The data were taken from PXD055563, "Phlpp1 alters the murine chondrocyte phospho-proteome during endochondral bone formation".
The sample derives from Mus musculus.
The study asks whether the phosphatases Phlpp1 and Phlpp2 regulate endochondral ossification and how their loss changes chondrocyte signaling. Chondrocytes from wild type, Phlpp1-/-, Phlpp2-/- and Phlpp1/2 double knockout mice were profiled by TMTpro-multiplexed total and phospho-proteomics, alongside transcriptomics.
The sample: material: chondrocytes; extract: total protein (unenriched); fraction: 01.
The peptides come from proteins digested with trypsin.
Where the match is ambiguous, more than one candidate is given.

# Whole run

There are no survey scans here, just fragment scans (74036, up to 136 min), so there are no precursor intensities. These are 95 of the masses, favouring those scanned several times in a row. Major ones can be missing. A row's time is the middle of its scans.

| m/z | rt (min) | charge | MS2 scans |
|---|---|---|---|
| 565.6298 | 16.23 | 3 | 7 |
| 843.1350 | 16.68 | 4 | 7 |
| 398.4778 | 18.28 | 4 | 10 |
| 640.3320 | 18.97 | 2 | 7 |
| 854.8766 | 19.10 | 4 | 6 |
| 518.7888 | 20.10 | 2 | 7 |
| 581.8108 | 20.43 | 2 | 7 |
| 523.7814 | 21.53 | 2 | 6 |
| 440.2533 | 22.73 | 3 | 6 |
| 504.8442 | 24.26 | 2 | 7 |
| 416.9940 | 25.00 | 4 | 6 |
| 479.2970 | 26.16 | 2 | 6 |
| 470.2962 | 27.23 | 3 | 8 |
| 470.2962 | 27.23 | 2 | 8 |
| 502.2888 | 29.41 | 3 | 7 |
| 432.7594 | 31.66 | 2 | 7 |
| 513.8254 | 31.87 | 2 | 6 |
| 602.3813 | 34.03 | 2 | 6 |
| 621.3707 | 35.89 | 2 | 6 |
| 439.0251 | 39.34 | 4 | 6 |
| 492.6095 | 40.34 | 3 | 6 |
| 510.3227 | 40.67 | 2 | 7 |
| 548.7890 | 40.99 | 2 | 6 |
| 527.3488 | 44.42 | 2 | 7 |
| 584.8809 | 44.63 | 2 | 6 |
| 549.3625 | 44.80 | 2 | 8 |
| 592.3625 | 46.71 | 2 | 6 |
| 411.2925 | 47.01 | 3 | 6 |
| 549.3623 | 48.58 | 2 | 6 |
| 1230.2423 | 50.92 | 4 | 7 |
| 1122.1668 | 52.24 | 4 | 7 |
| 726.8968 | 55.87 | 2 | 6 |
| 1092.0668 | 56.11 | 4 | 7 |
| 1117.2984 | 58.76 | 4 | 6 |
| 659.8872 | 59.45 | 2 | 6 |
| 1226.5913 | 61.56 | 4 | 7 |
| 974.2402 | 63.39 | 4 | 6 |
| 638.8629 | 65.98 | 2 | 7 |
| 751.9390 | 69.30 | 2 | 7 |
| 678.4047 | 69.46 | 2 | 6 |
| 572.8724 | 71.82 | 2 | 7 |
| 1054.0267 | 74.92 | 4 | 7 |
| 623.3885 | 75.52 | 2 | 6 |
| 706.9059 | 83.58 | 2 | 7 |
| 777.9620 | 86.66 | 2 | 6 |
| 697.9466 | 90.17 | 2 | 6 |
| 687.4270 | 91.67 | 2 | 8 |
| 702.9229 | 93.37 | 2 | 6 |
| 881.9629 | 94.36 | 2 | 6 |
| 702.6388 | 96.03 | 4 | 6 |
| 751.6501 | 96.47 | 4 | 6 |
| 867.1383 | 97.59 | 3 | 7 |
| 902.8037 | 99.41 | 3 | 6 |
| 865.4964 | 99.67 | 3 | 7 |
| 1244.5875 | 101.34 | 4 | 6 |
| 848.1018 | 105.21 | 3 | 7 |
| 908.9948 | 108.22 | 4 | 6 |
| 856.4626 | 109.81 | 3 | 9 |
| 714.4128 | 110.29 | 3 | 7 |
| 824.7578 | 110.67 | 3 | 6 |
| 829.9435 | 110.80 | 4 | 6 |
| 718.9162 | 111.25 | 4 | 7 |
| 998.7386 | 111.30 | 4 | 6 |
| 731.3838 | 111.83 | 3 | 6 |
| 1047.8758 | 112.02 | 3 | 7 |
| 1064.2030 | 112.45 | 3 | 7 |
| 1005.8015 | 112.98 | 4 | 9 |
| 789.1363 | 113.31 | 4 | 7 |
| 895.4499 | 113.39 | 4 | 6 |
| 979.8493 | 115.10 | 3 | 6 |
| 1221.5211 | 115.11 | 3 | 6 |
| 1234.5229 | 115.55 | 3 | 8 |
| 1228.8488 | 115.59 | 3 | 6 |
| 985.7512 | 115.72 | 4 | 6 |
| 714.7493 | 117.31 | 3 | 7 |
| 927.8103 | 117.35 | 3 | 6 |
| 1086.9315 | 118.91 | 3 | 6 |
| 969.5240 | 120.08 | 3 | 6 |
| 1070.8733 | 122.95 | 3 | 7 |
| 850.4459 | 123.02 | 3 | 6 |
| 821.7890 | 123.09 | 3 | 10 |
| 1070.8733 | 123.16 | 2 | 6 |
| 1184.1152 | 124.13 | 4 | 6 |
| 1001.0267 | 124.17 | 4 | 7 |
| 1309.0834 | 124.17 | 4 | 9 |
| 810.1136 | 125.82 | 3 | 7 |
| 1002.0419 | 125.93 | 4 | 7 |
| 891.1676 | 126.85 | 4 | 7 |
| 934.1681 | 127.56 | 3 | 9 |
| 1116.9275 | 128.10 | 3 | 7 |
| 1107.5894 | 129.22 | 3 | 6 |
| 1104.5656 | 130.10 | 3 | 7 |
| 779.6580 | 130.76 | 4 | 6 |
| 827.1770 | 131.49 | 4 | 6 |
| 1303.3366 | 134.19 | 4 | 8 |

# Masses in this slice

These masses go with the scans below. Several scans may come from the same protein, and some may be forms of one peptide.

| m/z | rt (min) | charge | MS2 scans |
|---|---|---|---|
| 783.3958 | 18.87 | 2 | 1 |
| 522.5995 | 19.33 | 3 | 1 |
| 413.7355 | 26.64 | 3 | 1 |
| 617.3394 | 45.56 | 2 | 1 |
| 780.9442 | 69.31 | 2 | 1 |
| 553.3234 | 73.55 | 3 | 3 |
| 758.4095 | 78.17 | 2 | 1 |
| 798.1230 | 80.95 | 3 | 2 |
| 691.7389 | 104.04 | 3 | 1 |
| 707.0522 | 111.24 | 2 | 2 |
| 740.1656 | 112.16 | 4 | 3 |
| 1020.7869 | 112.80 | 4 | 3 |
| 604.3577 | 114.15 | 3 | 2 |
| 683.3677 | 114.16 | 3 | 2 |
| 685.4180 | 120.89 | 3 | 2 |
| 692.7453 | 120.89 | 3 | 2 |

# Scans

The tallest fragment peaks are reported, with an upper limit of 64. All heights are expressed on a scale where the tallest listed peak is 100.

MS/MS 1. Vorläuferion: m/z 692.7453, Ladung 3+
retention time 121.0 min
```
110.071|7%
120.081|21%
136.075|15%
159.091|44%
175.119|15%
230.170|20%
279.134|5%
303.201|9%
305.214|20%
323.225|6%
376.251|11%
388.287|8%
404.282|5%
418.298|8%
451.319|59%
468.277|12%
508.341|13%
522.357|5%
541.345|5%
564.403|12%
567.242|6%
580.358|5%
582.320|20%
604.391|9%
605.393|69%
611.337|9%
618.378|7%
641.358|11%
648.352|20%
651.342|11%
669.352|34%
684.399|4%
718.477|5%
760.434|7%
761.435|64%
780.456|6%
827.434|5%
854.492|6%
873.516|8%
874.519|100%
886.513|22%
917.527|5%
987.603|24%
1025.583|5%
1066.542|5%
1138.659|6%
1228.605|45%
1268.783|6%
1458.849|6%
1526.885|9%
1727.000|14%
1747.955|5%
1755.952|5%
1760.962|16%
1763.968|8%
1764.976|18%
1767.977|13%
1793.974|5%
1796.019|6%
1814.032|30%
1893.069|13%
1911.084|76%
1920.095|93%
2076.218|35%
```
Top hit: no confident match

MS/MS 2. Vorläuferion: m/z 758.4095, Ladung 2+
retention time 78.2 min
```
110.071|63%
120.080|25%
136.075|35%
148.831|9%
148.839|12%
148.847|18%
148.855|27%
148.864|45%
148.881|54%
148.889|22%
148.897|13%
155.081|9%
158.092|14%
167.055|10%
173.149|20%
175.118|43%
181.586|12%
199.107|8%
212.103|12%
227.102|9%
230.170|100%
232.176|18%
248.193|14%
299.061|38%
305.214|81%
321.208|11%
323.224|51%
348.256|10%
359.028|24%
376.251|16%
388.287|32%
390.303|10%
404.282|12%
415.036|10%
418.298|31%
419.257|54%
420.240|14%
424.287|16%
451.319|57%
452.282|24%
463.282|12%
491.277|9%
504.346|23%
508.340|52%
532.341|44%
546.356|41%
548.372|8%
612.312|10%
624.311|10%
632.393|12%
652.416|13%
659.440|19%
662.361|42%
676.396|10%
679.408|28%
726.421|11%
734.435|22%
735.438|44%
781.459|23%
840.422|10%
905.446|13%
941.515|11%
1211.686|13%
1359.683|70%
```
Top hit: [TMTpro]-FC[Carbamidomethyl]LDN[Ammonia-loss]GAK[TMTpro], tentative
From: Phosphoglycerate kinase 1 (Pgk1, P09411), if the peptide is right
Labelled peaks: y1 = 451.319; y4 = 676.396; b1 = 452.282; b2 = 612.312; b4 = 840.422; y2-H2O = 504.346; a1 = 424.287; imm. F = 120.080; cleaved tag = 305.214

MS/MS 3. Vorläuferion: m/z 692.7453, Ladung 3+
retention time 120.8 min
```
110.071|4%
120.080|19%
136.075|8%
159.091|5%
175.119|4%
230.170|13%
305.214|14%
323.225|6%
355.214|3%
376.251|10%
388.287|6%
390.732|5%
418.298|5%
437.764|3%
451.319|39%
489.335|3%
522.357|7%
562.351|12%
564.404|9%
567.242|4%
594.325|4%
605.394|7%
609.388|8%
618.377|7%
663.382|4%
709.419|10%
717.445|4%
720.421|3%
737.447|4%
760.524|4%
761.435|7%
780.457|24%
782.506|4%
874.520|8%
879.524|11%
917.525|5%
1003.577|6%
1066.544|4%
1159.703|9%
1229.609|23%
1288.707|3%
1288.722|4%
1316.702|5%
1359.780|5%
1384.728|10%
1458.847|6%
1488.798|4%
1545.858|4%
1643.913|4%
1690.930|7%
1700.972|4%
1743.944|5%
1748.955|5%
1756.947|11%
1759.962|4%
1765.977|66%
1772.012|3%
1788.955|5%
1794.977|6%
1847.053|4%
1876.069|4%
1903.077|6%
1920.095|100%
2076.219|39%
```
Top hit: not identified

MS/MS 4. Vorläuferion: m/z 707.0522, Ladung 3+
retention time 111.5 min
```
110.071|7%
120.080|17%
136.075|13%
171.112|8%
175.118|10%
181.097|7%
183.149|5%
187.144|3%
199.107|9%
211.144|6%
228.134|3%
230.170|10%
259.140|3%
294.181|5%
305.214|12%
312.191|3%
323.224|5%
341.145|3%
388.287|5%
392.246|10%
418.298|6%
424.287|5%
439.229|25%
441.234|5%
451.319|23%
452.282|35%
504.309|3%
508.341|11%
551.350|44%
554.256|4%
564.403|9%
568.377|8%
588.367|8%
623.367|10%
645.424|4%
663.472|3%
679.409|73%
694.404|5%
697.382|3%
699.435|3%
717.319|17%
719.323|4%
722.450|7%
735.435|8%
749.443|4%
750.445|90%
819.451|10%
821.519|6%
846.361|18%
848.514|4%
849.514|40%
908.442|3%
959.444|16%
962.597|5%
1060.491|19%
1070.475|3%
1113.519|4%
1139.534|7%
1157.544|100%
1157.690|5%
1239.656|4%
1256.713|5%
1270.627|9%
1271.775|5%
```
Top hit: [TMTpro]-FVQAVIPTIEYDYTR, confident
From: Ubiquitin-like-conjugating enzyme ATG3 (Atg3, Q9CPX6)
Labelled peaks: y1 = 175.118; y3 = 439.229; y4 = 554.256; y5 = 717.319; y6 = 846.361; y7 = 959.444; y8 = 1060.491; y9 = 1157.544; y10 = 1270.627; b1 = 452.282; b2 = 551.350; b3 = 679.409; b4 = 750.445; b5 = 849.514; b6 = 962.597; y2-NH3 = 259.140; y9-H2O = 1139.534; a1 = 424.287; a4 = 722.450; a5 = 821.519; int AV = 171.112; int PT-H2O = 181.097; int IP-CO = 183.149; int PT = 199.107; int IP = 211.144; int VQ = 228.134; int IPT-H2O = 294.181; int IPT = 312.191; int PTIE = 441.234; int PTIEYD = 719.323; imm. F = 120.080; imm. Y = 136.075; cleaved tag = 305.214

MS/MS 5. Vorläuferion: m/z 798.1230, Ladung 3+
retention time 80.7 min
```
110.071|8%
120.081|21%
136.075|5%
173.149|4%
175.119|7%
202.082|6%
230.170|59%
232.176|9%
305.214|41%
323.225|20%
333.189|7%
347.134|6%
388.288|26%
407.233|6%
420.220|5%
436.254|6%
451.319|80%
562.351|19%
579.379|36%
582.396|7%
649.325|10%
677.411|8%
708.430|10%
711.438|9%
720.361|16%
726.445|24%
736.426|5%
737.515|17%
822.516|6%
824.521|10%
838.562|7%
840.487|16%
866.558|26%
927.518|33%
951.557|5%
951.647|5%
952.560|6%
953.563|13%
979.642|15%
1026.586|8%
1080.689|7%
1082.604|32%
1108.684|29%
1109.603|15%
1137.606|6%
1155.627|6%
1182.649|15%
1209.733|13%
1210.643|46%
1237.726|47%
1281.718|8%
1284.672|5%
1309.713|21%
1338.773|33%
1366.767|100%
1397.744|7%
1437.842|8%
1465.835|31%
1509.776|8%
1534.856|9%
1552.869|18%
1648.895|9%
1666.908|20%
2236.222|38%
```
Top hit: [TMTpro]-K[TMTpro]ELEEEVSNFQK[TMTpro], confident
From: Septin-11 (Septin11, Q8C1B7)
Labelled peaks: y1 = 451.319; y2 = 579.379; y3 = 726.445; y4 = 840.487; y5 = 927.518; y6 = 1026.586; y7 = 1155.627; y8 = 1284.672; b1 = 737.515; b2 = 866.558; b3 = 979.642; b4 = 1108.684; b5 = 1237.726; b6 = 1366.767; b7 = 1465.835; b8 = 1552.869; b9 = 1666.908; y2-NH3 = 562.351; y3-H2O = 708.430; y10-NH3 = 1509.776; b8-H2O = 1534.856; b9-H2O = 1648.895; a2 = 838.562; a3 = 951.647; a4 = 1080.689; a5 = 1209.733; a6 = 1338.773; a7 = 1437.842; int SN = 202.082; imm. F = 120.081; cleaved tag = 305.214

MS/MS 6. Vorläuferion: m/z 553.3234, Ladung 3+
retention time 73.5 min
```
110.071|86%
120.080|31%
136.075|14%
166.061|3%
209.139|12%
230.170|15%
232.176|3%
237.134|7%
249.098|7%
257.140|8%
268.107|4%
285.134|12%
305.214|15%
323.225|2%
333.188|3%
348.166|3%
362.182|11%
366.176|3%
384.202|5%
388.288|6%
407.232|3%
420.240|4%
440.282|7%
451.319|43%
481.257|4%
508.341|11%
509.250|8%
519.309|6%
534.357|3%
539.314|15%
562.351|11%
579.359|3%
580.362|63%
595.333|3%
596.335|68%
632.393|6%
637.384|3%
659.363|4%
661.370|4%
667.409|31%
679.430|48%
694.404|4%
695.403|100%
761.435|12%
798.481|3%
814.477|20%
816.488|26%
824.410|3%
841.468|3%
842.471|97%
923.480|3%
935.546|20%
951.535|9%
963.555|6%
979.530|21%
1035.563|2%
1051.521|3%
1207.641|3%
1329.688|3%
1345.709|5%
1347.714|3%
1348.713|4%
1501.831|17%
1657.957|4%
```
Top hit: [TMTpro]-YAGVFHVEK[TMTpro], confident
From: CD44 antigen (Cd44, P15379)
Labelled peaks: y1 = 451.319; y2 = 580.362; y3 = 679.430; y4 = 816.488; y5 = 963.555; b2 = 539.314; b3 = 596.335; b4 = 695.403; b5 = 842.471; b6 = 979.530; b8 = 1207.641; y2-H2O = 562.351; y4-H2O = 798.481; a1 = 440.282; a4 = 667.409; a5 = 814.477; a6 = 951.535; precursor = 1657.957; int HV-CO = 209.139; int HV = 237.134; int FH-CO = 257.140; int FH = 285.134; int HVE-H2O = 348.166; int HVE = 366.176; int VFH = 384.202; imm. H = 110.071; imm. F = 120.080; imm. Y = 136.075; cleaved tag = 305.214

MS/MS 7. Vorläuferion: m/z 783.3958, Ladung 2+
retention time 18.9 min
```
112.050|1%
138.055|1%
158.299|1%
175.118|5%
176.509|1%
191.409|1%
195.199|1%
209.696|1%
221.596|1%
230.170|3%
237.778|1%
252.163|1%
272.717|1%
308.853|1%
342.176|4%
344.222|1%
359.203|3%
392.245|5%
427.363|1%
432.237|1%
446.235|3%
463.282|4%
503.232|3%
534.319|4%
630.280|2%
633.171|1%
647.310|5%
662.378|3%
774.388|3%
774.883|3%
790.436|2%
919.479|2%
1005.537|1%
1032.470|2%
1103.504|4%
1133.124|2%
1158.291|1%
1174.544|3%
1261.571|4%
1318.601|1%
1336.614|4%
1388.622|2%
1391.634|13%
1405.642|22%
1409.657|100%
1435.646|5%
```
Top hit: [TMTpro]-SAAQQENSSPSR, confident
From: CDKN2A-interacting protein (Cdkn2aip, Q8BI72)
Labelled peaks: y1 = 175.118; y3 = 359.203; y4 = 446.235; y6 = 647.310; y9 = 1032.470; y10 = 1103.504; y11 = 1174.544; b1 = 392.245; b2 = 463.282; b3 = 534.319; b4 = 662.378; b5 = 790.436; b6 = 919.479; y3-NH3 = 342.176; y6-NH3 = 630.280; precursor-H2O^2 = 774.388; precursor-NH3^2 = 774.883

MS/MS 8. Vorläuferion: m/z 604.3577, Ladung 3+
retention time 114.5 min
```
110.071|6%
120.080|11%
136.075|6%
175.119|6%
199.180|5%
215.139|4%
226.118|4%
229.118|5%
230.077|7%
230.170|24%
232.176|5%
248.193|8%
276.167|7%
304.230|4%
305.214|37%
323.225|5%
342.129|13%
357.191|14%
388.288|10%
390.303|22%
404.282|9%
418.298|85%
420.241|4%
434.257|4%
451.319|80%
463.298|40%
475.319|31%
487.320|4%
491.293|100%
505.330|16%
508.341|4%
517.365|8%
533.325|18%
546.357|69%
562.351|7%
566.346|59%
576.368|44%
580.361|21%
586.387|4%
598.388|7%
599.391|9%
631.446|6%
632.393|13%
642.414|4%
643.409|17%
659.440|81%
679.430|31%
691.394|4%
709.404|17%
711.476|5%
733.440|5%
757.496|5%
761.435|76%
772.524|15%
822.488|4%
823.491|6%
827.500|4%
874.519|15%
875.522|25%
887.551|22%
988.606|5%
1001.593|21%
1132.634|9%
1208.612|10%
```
Top hit: [TMTpro]-IQLIN[Deamidated]NMLDK[TMTpro], confident
From: Phosphoglycerate kinase 1 (Pgk1, P09411)
Labelled peaks: y1 = 451.319; y2 = 566.346; y3 = 679.430; b1 = 418.298; b2 = 546.357; b3 = 659.440; b4 = 772.524; b5 = 887.551; b6 = 1001.593; b7 = 1132.634; b3-NH3 = 642.414; a1 = 390.303; a3 = 631.446; int IN[Deamidated] = 229.118; int N[Deamidated]N = 230.077; cleaved tag = 305.214

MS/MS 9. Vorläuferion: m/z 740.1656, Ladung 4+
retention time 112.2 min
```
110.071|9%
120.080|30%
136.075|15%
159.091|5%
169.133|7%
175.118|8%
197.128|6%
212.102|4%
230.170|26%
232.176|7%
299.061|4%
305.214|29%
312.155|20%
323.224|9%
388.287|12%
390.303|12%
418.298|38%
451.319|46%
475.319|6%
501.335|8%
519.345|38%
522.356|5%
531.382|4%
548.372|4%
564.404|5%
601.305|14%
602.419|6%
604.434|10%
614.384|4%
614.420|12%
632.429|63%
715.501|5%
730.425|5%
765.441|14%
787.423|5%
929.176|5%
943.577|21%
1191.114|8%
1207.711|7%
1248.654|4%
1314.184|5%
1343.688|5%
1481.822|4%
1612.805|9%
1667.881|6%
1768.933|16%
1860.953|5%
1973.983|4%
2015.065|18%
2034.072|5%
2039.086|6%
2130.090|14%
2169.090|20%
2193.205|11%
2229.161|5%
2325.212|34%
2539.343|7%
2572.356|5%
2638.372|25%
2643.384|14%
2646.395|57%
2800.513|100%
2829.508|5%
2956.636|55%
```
Top hit: [TMTpro]-ITLPVDFVTADK[TMTpro]FDENAK[TMTpro] with a sodium ion in place of a proton (+21.982 Da) (unlocalised), fairly confident
From: Phosphoglycerate kinase 1 (Pgk1, P09411)
Labelled peaks: y1 = 451.319; y2 = 522.356; y4 = 765.441; y7 = 1481.822; y9 = 1667.881; y10 = 1768.933; y12 = 2015.065; y13 = 2130.090; y14 = 2229.161; b1 = 418.298; b2 = 519.345; b3 = 632.429; b6 = 943.577; b14 = 2193.205; b2-H2O = 501.335; b3-H2O = 614.420; a1 = 390.303; a3 = 604.434; int PVD = 312.155; imm. F = 120.080; cleaved tag = 305.214

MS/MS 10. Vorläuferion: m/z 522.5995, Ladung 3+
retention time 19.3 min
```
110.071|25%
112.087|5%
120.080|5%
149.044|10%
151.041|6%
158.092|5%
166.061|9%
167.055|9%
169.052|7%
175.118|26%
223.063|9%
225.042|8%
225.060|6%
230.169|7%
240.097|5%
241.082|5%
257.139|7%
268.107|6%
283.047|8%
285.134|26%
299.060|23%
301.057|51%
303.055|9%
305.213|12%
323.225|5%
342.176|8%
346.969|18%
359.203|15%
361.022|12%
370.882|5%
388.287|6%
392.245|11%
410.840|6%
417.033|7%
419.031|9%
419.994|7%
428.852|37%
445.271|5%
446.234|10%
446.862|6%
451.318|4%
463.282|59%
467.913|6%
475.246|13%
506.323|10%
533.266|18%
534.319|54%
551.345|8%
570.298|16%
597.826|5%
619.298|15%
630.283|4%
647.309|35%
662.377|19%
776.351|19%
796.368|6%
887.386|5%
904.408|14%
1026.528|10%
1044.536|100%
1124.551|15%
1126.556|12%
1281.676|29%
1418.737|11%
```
Same neutral mass as scan 7, at another charge and at about the same time. Shared peaks include that scan's b1, b2, b3, b4, y1, y3, y4 and y6.
Top hit: [TMTpro]-SAAQQENSSPSR, confident
From: CDKN2A-interacting protein (Cdkn2aip, Q8BI72)
Labelled peaks: y1 = 175.118; y3 = 359.203; y4 = 446.234; y5 = 533.266; y6 = 647.309; y7 = 776.351; y8 = 904.408; b1 = 392.245; b2 = 463.282; b3 = 534.319; b4 = 662.377; y1-NH3 = 158.092; y3-NH3 = 342.176; y6-NH3 = 630.283; y8-NH3 = 887.386; b2-H2O = 445.271; a3 = 506.323; imm. R-NH3 = 112.087; cleaved tag = 305.213

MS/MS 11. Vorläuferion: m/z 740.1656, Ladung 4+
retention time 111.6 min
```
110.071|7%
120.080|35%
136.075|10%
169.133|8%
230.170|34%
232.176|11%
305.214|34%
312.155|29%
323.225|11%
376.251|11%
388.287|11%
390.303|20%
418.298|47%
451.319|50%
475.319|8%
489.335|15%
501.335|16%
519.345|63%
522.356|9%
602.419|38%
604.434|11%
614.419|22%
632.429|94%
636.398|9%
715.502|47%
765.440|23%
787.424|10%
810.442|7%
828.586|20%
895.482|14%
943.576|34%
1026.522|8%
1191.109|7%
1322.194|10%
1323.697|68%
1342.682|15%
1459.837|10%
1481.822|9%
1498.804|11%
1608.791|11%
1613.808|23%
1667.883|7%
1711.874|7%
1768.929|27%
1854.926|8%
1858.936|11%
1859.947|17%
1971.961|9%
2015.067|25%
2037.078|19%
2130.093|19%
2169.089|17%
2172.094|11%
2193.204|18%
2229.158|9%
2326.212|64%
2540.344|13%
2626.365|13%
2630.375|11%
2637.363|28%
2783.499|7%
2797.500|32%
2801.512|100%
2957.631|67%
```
Same precursor as scan 9. A modification may sit on another residue here, which would move the fragments between the two sites. The peaks in common include that scan's y1, y2, y4, y9, y10, y12, y13 and y14.
Top hit: [TMTpro]-ITLPVDFVTADK[TMTpro]FDENAK[TMTpro] with a sodium ion in place of a proton (+21.982 Da) (unlocalised), fairly confident
From: Phosphoglycerate kinase 1 (Pgk1, P09411)
Labelled peaks: y1 = 451.319; y2 = 522.356; y3 = 636.398; y4 = 765.440; y7 = 1459.837; y9 = 1667.883; y10 = 1768.929; y12 = 2015.067; y13 = 2130.093; y14 = 2229.158; y15 = 2326.212; y17 = 2540.344; b1 = 418.298; b2 = 519.345; b3 = 632.429; b6 = 943.576; b11 = 1498.804; b14 = 2193.204; b2-H2O = 501.335; b3-H2O = 614.419; a1 = 390.303; a3 = 604.434; precursor = 2957.631; int PVD = 312.155; imm. F = 120.080; cleaved tag = 305.214

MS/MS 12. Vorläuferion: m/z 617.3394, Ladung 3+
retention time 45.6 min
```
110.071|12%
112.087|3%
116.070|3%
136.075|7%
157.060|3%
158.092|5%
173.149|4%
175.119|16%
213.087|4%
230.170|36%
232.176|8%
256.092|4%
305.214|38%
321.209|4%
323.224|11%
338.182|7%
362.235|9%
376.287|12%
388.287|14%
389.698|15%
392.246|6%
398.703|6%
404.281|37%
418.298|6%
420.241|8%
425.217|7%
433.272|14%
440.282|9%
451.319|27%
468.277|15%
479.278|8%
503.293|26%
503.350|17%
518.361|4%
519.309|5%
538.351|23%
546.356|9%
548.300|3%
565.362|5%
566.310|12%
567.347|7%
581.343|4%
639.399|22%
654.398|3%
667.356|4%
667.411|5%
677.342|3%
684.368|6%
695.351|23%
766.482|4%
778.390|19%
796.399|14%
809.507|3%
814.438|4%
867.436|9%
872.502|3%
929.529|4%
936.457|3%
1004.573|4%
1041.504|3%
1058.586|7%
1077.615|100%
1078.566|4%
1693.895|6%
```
Top hit: [TMTpro]-SSSETASSGLTSK[TMTpro], confident
From: CDKN2A-interacting protein (Cdkn2aip, Q8BI72)
Labelled peaks: y1 = 451.319; y2 = 538.351; y3 = 639.399; y5 = 809.507; b1 = 392.246; b2 = 479.278; b3 = 566.310; b4 = 695.351; b5 = 796.399; b6 = 867.436; b8 = 1041.504; b3-H2O = 548.300; b4-H2O = 677.342; b5-H2O = 778.390; b7-H2O = 936.457; a4 = 667.356; cleaved tag = 305.214

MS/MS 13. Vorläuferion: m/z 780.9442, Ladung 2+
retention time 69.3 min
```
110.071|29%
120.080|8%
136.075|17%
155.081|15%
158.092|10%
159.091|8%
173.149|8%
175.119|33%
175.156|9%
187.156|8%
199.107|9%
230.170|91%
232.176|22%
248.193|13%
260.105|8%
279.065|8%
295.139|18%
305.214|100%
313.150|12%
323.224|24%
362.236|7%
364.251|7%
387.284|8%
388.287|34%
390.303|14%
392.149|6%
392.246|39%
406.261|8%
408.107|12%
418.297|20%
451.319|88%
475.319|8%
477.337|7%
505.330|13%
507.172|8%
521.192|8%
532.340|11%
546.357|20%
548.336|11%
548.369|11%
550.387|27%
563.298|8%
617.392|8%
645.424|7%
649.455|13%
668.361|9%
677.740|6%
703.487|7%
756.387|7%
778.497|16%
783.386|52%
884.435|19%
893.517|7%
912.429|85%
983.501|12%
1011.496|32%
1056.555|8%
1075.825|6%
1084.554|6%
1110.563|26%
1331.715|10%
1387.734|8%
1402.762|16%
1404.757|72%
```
Top hit: [TMTpro]-SLM[Dioxidation]DEVVK[TMTpro], fairly confident
From: Phosphoglycerate kinase 1 (Pgk1, P09411)
Labelled peaks: y1 = 451.319; y2 = 550.387; y3 = 649.455; y4 = 778.497; y5 = 893.517; y6 = 1056.555; b1 = 392.246; b2 = 505.330; b3 = 668.361; b4 = 783.386; b5 = 912.429; b6 = 1011.496; b7 = 1110.563; a1 = 364.251; a2 = 477.337; a5 = 884.435; a6 = 983.501; int LM[Dioxidation]D = 392.149; int M[Dioxidation]DE = 408.107; int M[Dioxidation]DEV = 507.172; int LM[Dioxidation]DE = 521.192; cleaved tag = 305.214

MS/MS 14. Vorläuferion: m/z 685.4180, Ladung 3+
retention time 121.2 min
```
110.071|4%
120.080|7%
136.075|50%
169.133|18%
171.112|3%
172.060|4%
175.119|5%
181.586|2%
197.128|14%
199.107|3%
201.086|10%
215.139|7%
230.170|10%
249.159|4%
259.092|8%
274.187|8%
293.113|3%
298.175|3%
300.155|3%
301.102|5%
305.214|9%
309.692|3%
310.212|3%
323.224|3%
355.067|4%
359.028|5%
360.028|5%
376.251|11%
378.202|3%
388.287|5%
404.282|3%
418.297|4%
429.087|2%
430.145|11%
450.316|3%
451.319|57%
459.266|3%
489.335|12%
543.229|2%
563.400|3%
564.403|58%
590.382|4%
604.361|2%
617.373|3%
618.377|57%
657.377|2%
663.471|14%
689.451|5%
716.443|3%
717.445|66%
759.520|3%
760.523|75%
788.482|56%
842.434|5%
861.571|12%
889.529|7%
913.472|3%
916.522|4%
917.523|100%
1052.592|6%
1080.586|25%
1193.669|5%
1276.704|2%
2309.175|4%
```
Top hit: [TMTpro]-ALEVAEYLTPVLK[TMTpro], confident
From: Ubiquitin-like-conjugating enzyme ATG3 (Atg3, Q9CPX6)
Labelled peaks: y1 = 451.319; y2 = 564.403; y3 = 663.471; y4 = 760.523; y5 = 861.571; b1 = 376.251; b2 = 489.335; b3 = 618.377; b4 = 717.445; b5 = 788.482; b6 = 917.523; b7 = 1080.586; b8 = 1193.669; b9-H2O = 1276.704; a3 = 590.382; a4 = 689.451; a6 = 889.529; a7 = 1052.592; int PV-CO = 169.133; int VA = 171.112; int PV = 197.128; int TP = 199.107; int AE = 201.086; int LT = 215.139; int EY = 293.113; int TPV = 298.175; int EVA = 300.155; int PVL = 310.212; int YLT = 378.202; imm. Y = 136.075; cleaved tag = 305.214

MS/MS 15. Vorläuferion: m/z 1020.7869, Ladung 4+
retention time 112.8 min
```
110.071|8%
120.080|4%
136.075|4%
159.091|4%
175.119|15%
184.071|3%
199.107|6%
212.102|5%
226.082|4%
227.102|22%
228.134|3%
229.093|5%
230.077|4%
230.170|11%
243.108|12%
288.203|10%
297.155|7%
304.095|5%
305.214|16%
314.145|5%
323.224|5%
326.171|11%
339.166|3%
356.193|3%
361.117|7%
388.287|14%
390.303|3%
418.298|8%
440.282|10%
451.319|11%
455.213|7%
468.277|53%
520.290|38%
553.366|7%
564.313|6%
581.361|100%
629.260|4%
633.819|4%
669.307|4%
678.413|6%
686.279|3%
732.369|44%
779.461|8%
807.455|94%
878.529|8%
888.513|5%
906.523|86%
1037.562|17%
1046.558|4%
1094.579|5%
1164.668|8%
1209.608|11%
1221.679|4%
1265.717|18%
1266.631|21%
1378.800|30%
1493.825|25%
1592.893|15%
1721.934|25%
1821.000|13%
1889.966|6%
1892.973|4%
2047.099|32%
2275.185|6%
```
Top hit: [TMTpro]-YLPEVMGDGLANQINNPEVEVDITK[TMTpro]PDMTIR, confident
From: Glypican-1 (Gpc1, Q9QZF2)
Labelled peaks: y1 = 175.119; y2 = 288.203; y4 = 520.290; y6 = 732.369; y7 = 1164.668; y8 = 1265.717; y9 = 1378.800; y10 = 1493.825; y11 = 1592.893; y12 = 1721.934; y13 = 1821.000; y15 = 2047.099; y17 = 2275.185; b1 = 468.277; b2 = 581.361; b3 = 678.413; b4 = 807.455; b5 = 906.523; b6 = 1037.562; b7 = 1094.579; b8 = 1209.608; b9 = 1266.631; b5-H2O = 888.513; a1 = 440.282; a2 = 553.366; a4 = 779.461; a5 = 878.529; int PE-CO = 199.107; int NP = 212.102; int PE = 227.102; int IN = 228.134; int NN = 229.093; int GDG = 230.077; int NQ = 243.108; int MGD = 304.095; int ANQ = 314.145; int PEV = 326.171; int NQI = 356.193; int MGDG = 361.117; int PEVE = 455.213; int PEVMGD = 629.260; int PEVEVD = 669.307; imm. Y = 136.075; cleaved tag = 305.214

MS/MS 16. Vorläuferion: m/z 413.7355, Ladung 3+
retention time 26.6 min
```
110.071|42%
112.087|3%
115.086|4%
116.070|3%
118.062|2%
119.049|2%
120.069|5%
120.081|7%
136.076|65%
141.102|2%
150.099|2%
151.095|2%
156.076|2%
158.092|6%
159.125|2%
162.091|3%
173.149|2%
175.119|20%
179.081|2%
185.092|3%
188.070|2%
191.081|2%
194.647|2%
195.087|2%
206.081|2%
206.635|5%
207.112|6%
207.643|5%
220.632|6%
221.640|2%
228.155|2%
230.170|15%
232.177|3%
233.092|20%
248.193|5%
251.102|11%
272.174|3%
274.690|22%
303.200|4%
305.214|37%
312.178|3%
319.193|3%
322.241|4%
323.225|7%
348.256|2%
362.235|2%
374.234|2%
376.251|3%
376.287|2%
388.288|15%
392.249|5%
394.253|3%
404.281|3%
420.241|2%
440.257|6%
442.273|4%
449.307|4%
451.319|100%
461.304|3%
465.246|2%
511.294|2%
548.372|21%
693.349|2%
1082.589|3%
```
Top hit: no peptide assigned

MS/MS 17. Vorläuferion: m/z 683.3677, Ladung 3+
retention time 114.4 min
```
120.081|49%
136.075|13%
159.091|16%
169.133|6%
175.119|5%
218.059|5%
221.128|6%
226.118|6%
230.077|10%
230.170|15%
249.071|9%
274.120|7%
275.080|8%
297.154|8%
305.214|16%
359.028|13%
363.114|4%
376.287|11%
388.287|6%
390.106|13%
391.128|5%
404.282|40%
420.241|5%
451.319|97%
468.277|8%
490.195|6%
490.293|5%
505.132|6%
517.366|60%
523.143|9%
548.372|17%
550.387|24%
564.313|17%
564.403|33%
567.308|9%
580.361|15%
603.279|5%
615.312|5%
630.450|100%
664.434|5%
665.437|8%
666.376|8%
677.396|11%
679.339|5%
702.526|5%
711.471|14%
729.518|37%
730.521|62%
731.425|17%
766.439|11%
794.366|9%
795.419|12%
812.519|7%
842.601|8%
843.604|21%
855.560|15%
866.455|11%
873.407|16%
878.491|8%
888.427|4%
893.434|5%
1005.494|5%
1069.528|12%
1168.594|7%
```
Top hit: VNEM[Oxidation]IIGGGMAFTFLK[TMTpro], fairly confident
From: Phosphoglycerate kinase 1 (Pgk1, P09411)
Labelled peaks: y1 = 451.319; y2 = 564.403; y3 = 711.471; y4 = 812.519; b4 = 490.195; b5 = 603.279; int NEM[Oxidation] = 391.128; imm. F = 120.081; cleaved tag = 305.214

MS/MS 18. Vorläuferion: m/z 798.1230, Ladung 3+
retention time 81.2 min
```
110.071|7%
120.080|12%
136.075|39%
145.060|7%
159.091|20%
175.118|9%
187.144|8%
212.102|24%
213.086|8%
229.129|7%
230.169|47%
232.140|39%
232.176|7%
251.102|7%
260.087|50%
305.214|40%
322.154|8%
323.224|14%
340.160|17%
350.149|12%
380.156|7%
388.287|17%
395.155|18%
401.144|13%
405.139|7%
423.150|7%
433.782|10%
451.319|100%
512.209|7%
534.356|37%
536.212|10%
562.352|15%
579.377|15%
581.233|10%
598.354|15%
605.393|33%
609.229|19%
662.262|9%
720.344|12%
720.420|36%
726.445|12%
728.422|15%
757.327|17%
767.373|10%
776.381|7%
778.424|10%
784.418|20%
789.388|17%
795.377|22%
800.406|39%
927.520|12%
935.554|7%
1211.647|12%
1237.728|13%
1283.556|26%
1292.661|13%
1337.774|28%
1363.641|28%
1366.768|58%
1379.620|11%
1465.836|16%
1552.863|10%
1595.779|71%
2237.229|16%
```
Same precursor as scan 5. Recurring here: that scan's b5, b6, b7, b8, y1, y2, y3 and y5.
Top hit: [TMTpro]-K[TMTpro]ELEEEVSNFQK[TMTpro], confident
From: Septin-11 (Septin11, Q8C1B7)
Labelled peaks: y1 = 451.319; y2 = 579.377; y3 = 726.445; y5 = 927.520; b2^2 = 433.782; b5 = 1237.728; b6 = 1366.768; b7 = 1465.836; b8 = 1552.863; y2-NH3 = 562.352; imm. F = 120.080; cleaved tag = 305.214

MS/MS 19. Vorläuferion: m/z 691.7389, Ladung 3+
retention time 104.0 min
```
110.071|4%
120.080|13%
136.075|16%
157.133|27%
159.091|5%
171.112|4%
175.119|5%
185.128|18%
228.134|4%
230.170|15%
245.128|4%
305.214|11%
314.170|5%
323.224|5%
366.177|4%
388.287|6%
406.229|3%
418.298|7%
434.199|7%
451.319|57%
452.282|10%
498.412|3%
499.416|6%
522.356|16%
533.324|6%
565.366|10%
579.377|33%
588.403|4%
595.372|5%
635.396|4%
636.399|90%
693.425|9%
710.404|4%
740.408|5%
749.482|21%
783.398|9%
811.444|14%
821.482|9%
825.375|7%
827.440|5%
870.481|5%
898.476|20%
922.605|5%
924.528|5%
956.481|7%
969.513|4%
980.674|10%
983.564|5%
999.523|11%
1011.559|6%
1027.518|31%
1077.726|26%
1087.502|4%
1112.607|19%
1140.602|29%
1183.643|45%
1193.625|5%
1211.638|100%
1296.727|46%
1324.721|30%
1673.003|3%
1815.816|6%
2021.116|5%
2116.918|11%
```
Top hit: ALESPERPFLAILGGAK[TMTpro], confident
From: Phosphoglycerate kinase 1 (Pgk1, P09411)
Labelled peaks: y1 = 451.319; y2 = 522.356; y3 = 579.377; y4 = 636.399; y5 = 749.482; y13 = 1673.003; b2 = 185.128; b3 = 314.170; b7 = 783.398; b9 = 1027.518; b10 = 1140.602; b11 = 1211.638; b12 = 1324.721; b11-H2O = 1193.625; b13-H2O^2 = 710.404; a2 = 157.133; a9 = 999.523; a10 = 1112.607; a11 = 1183.643; a12 = 1296.727; int LG = 171.112; int LGG = 228.134; int PF = 245.128; int PERPFL = 740.408; imm. F = 120.080; cleaved tag = 305.214

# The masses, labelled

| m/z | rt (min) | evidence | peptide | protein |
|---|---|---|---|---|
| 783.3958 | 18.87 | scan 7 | [TMTpro]-SAAQQENSSPSR | Cdkn2aip |
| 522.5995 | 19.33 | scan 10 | [TMTpro]-SAAQQENSSPSR | Cdkn2aip |
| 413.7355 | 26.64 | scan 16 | unlabelled | - |
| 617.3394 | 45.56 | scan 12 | [TMTpro]-SSSETASSGLTSK[TMTpro] | Cdkn2aip |
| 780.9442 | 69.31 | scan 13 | [TMTpro]-SLM[Dioxidation]DEVVK[TMTpro] | Pgk1 |
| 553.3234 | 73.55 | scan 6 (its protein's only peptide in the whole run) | [TMTpro]-YAGVFHVEK[TMTpro] | Cd44 (rests on one peptide) |
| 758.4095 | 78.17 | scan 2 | [TMTpro]-FC[Carbamidomethyl]LDN[Ammonia-loss]GAK[TMTpro] (only a guess) | Pgk1, if the peptide is right |
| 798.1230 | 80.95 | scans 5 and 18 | [TMTpro]-K[TMTpro]ELEEEVSNFQK[TMTpro] | Septin11 |
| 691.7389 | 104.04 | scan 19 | ALESPERPFLAILGGAK[TMTpro] | Pgk1 |
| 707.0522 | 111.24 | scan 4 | [TMTpro]-FVQAVIPTIEYDYTR | Atg3 |
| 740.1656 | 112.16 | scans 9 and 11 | [TMTpro]-ITLPVDFVTADK[TMTpro]FDENAK[TMTpro] with a sodium ion in place of a proton (+21.982 Da); the site is not settled | Pgk1 |
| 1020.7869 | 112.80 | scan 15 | [TMTpro]-YLPEVMGDGLANQINNPEVEVDITK[TMTpro]PDMTIR | Gpc1 |
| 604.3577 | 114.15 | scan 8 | [TMTpro]-IQLIN[Deamidated]NMLDK[TMTpro] | Pgk1 |
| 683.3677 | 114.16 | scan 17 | VNEM[Oxidation]IIGGGMAFTFLK[TMTpro] | Pgk1 |
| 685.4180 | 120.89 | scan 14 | [TMTpro]-ALEVAEYLTPVLK[TMTpro] | Atg3 |
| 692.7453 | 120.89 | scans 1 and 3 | unlabelled | - |

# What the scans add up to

- Scans 4 and 14: 2 peptides of Ubiquitin-like-conjugating enzyme ATG3 (Atg3, Q9CPX6). These scans cover residues 12-24 and 296-310 of its 314 residues.
- Scans 7, 10 and 12: 2 peptides of CDKN2A-interacting protein (Cdkn2aip, Q8BI72). These scans cover residues 161-172 and 304-316 of its 563 residues.
- Scans 8, 9, 11, 13, 17 and 19: 5 peptides of Phosphoglycerate kinase 1 (Pgk1, P09411). These scans cover residues 200-216, 221-246, 280-297 and 354-361 of its 417 residues. Scan 2 may belong here too.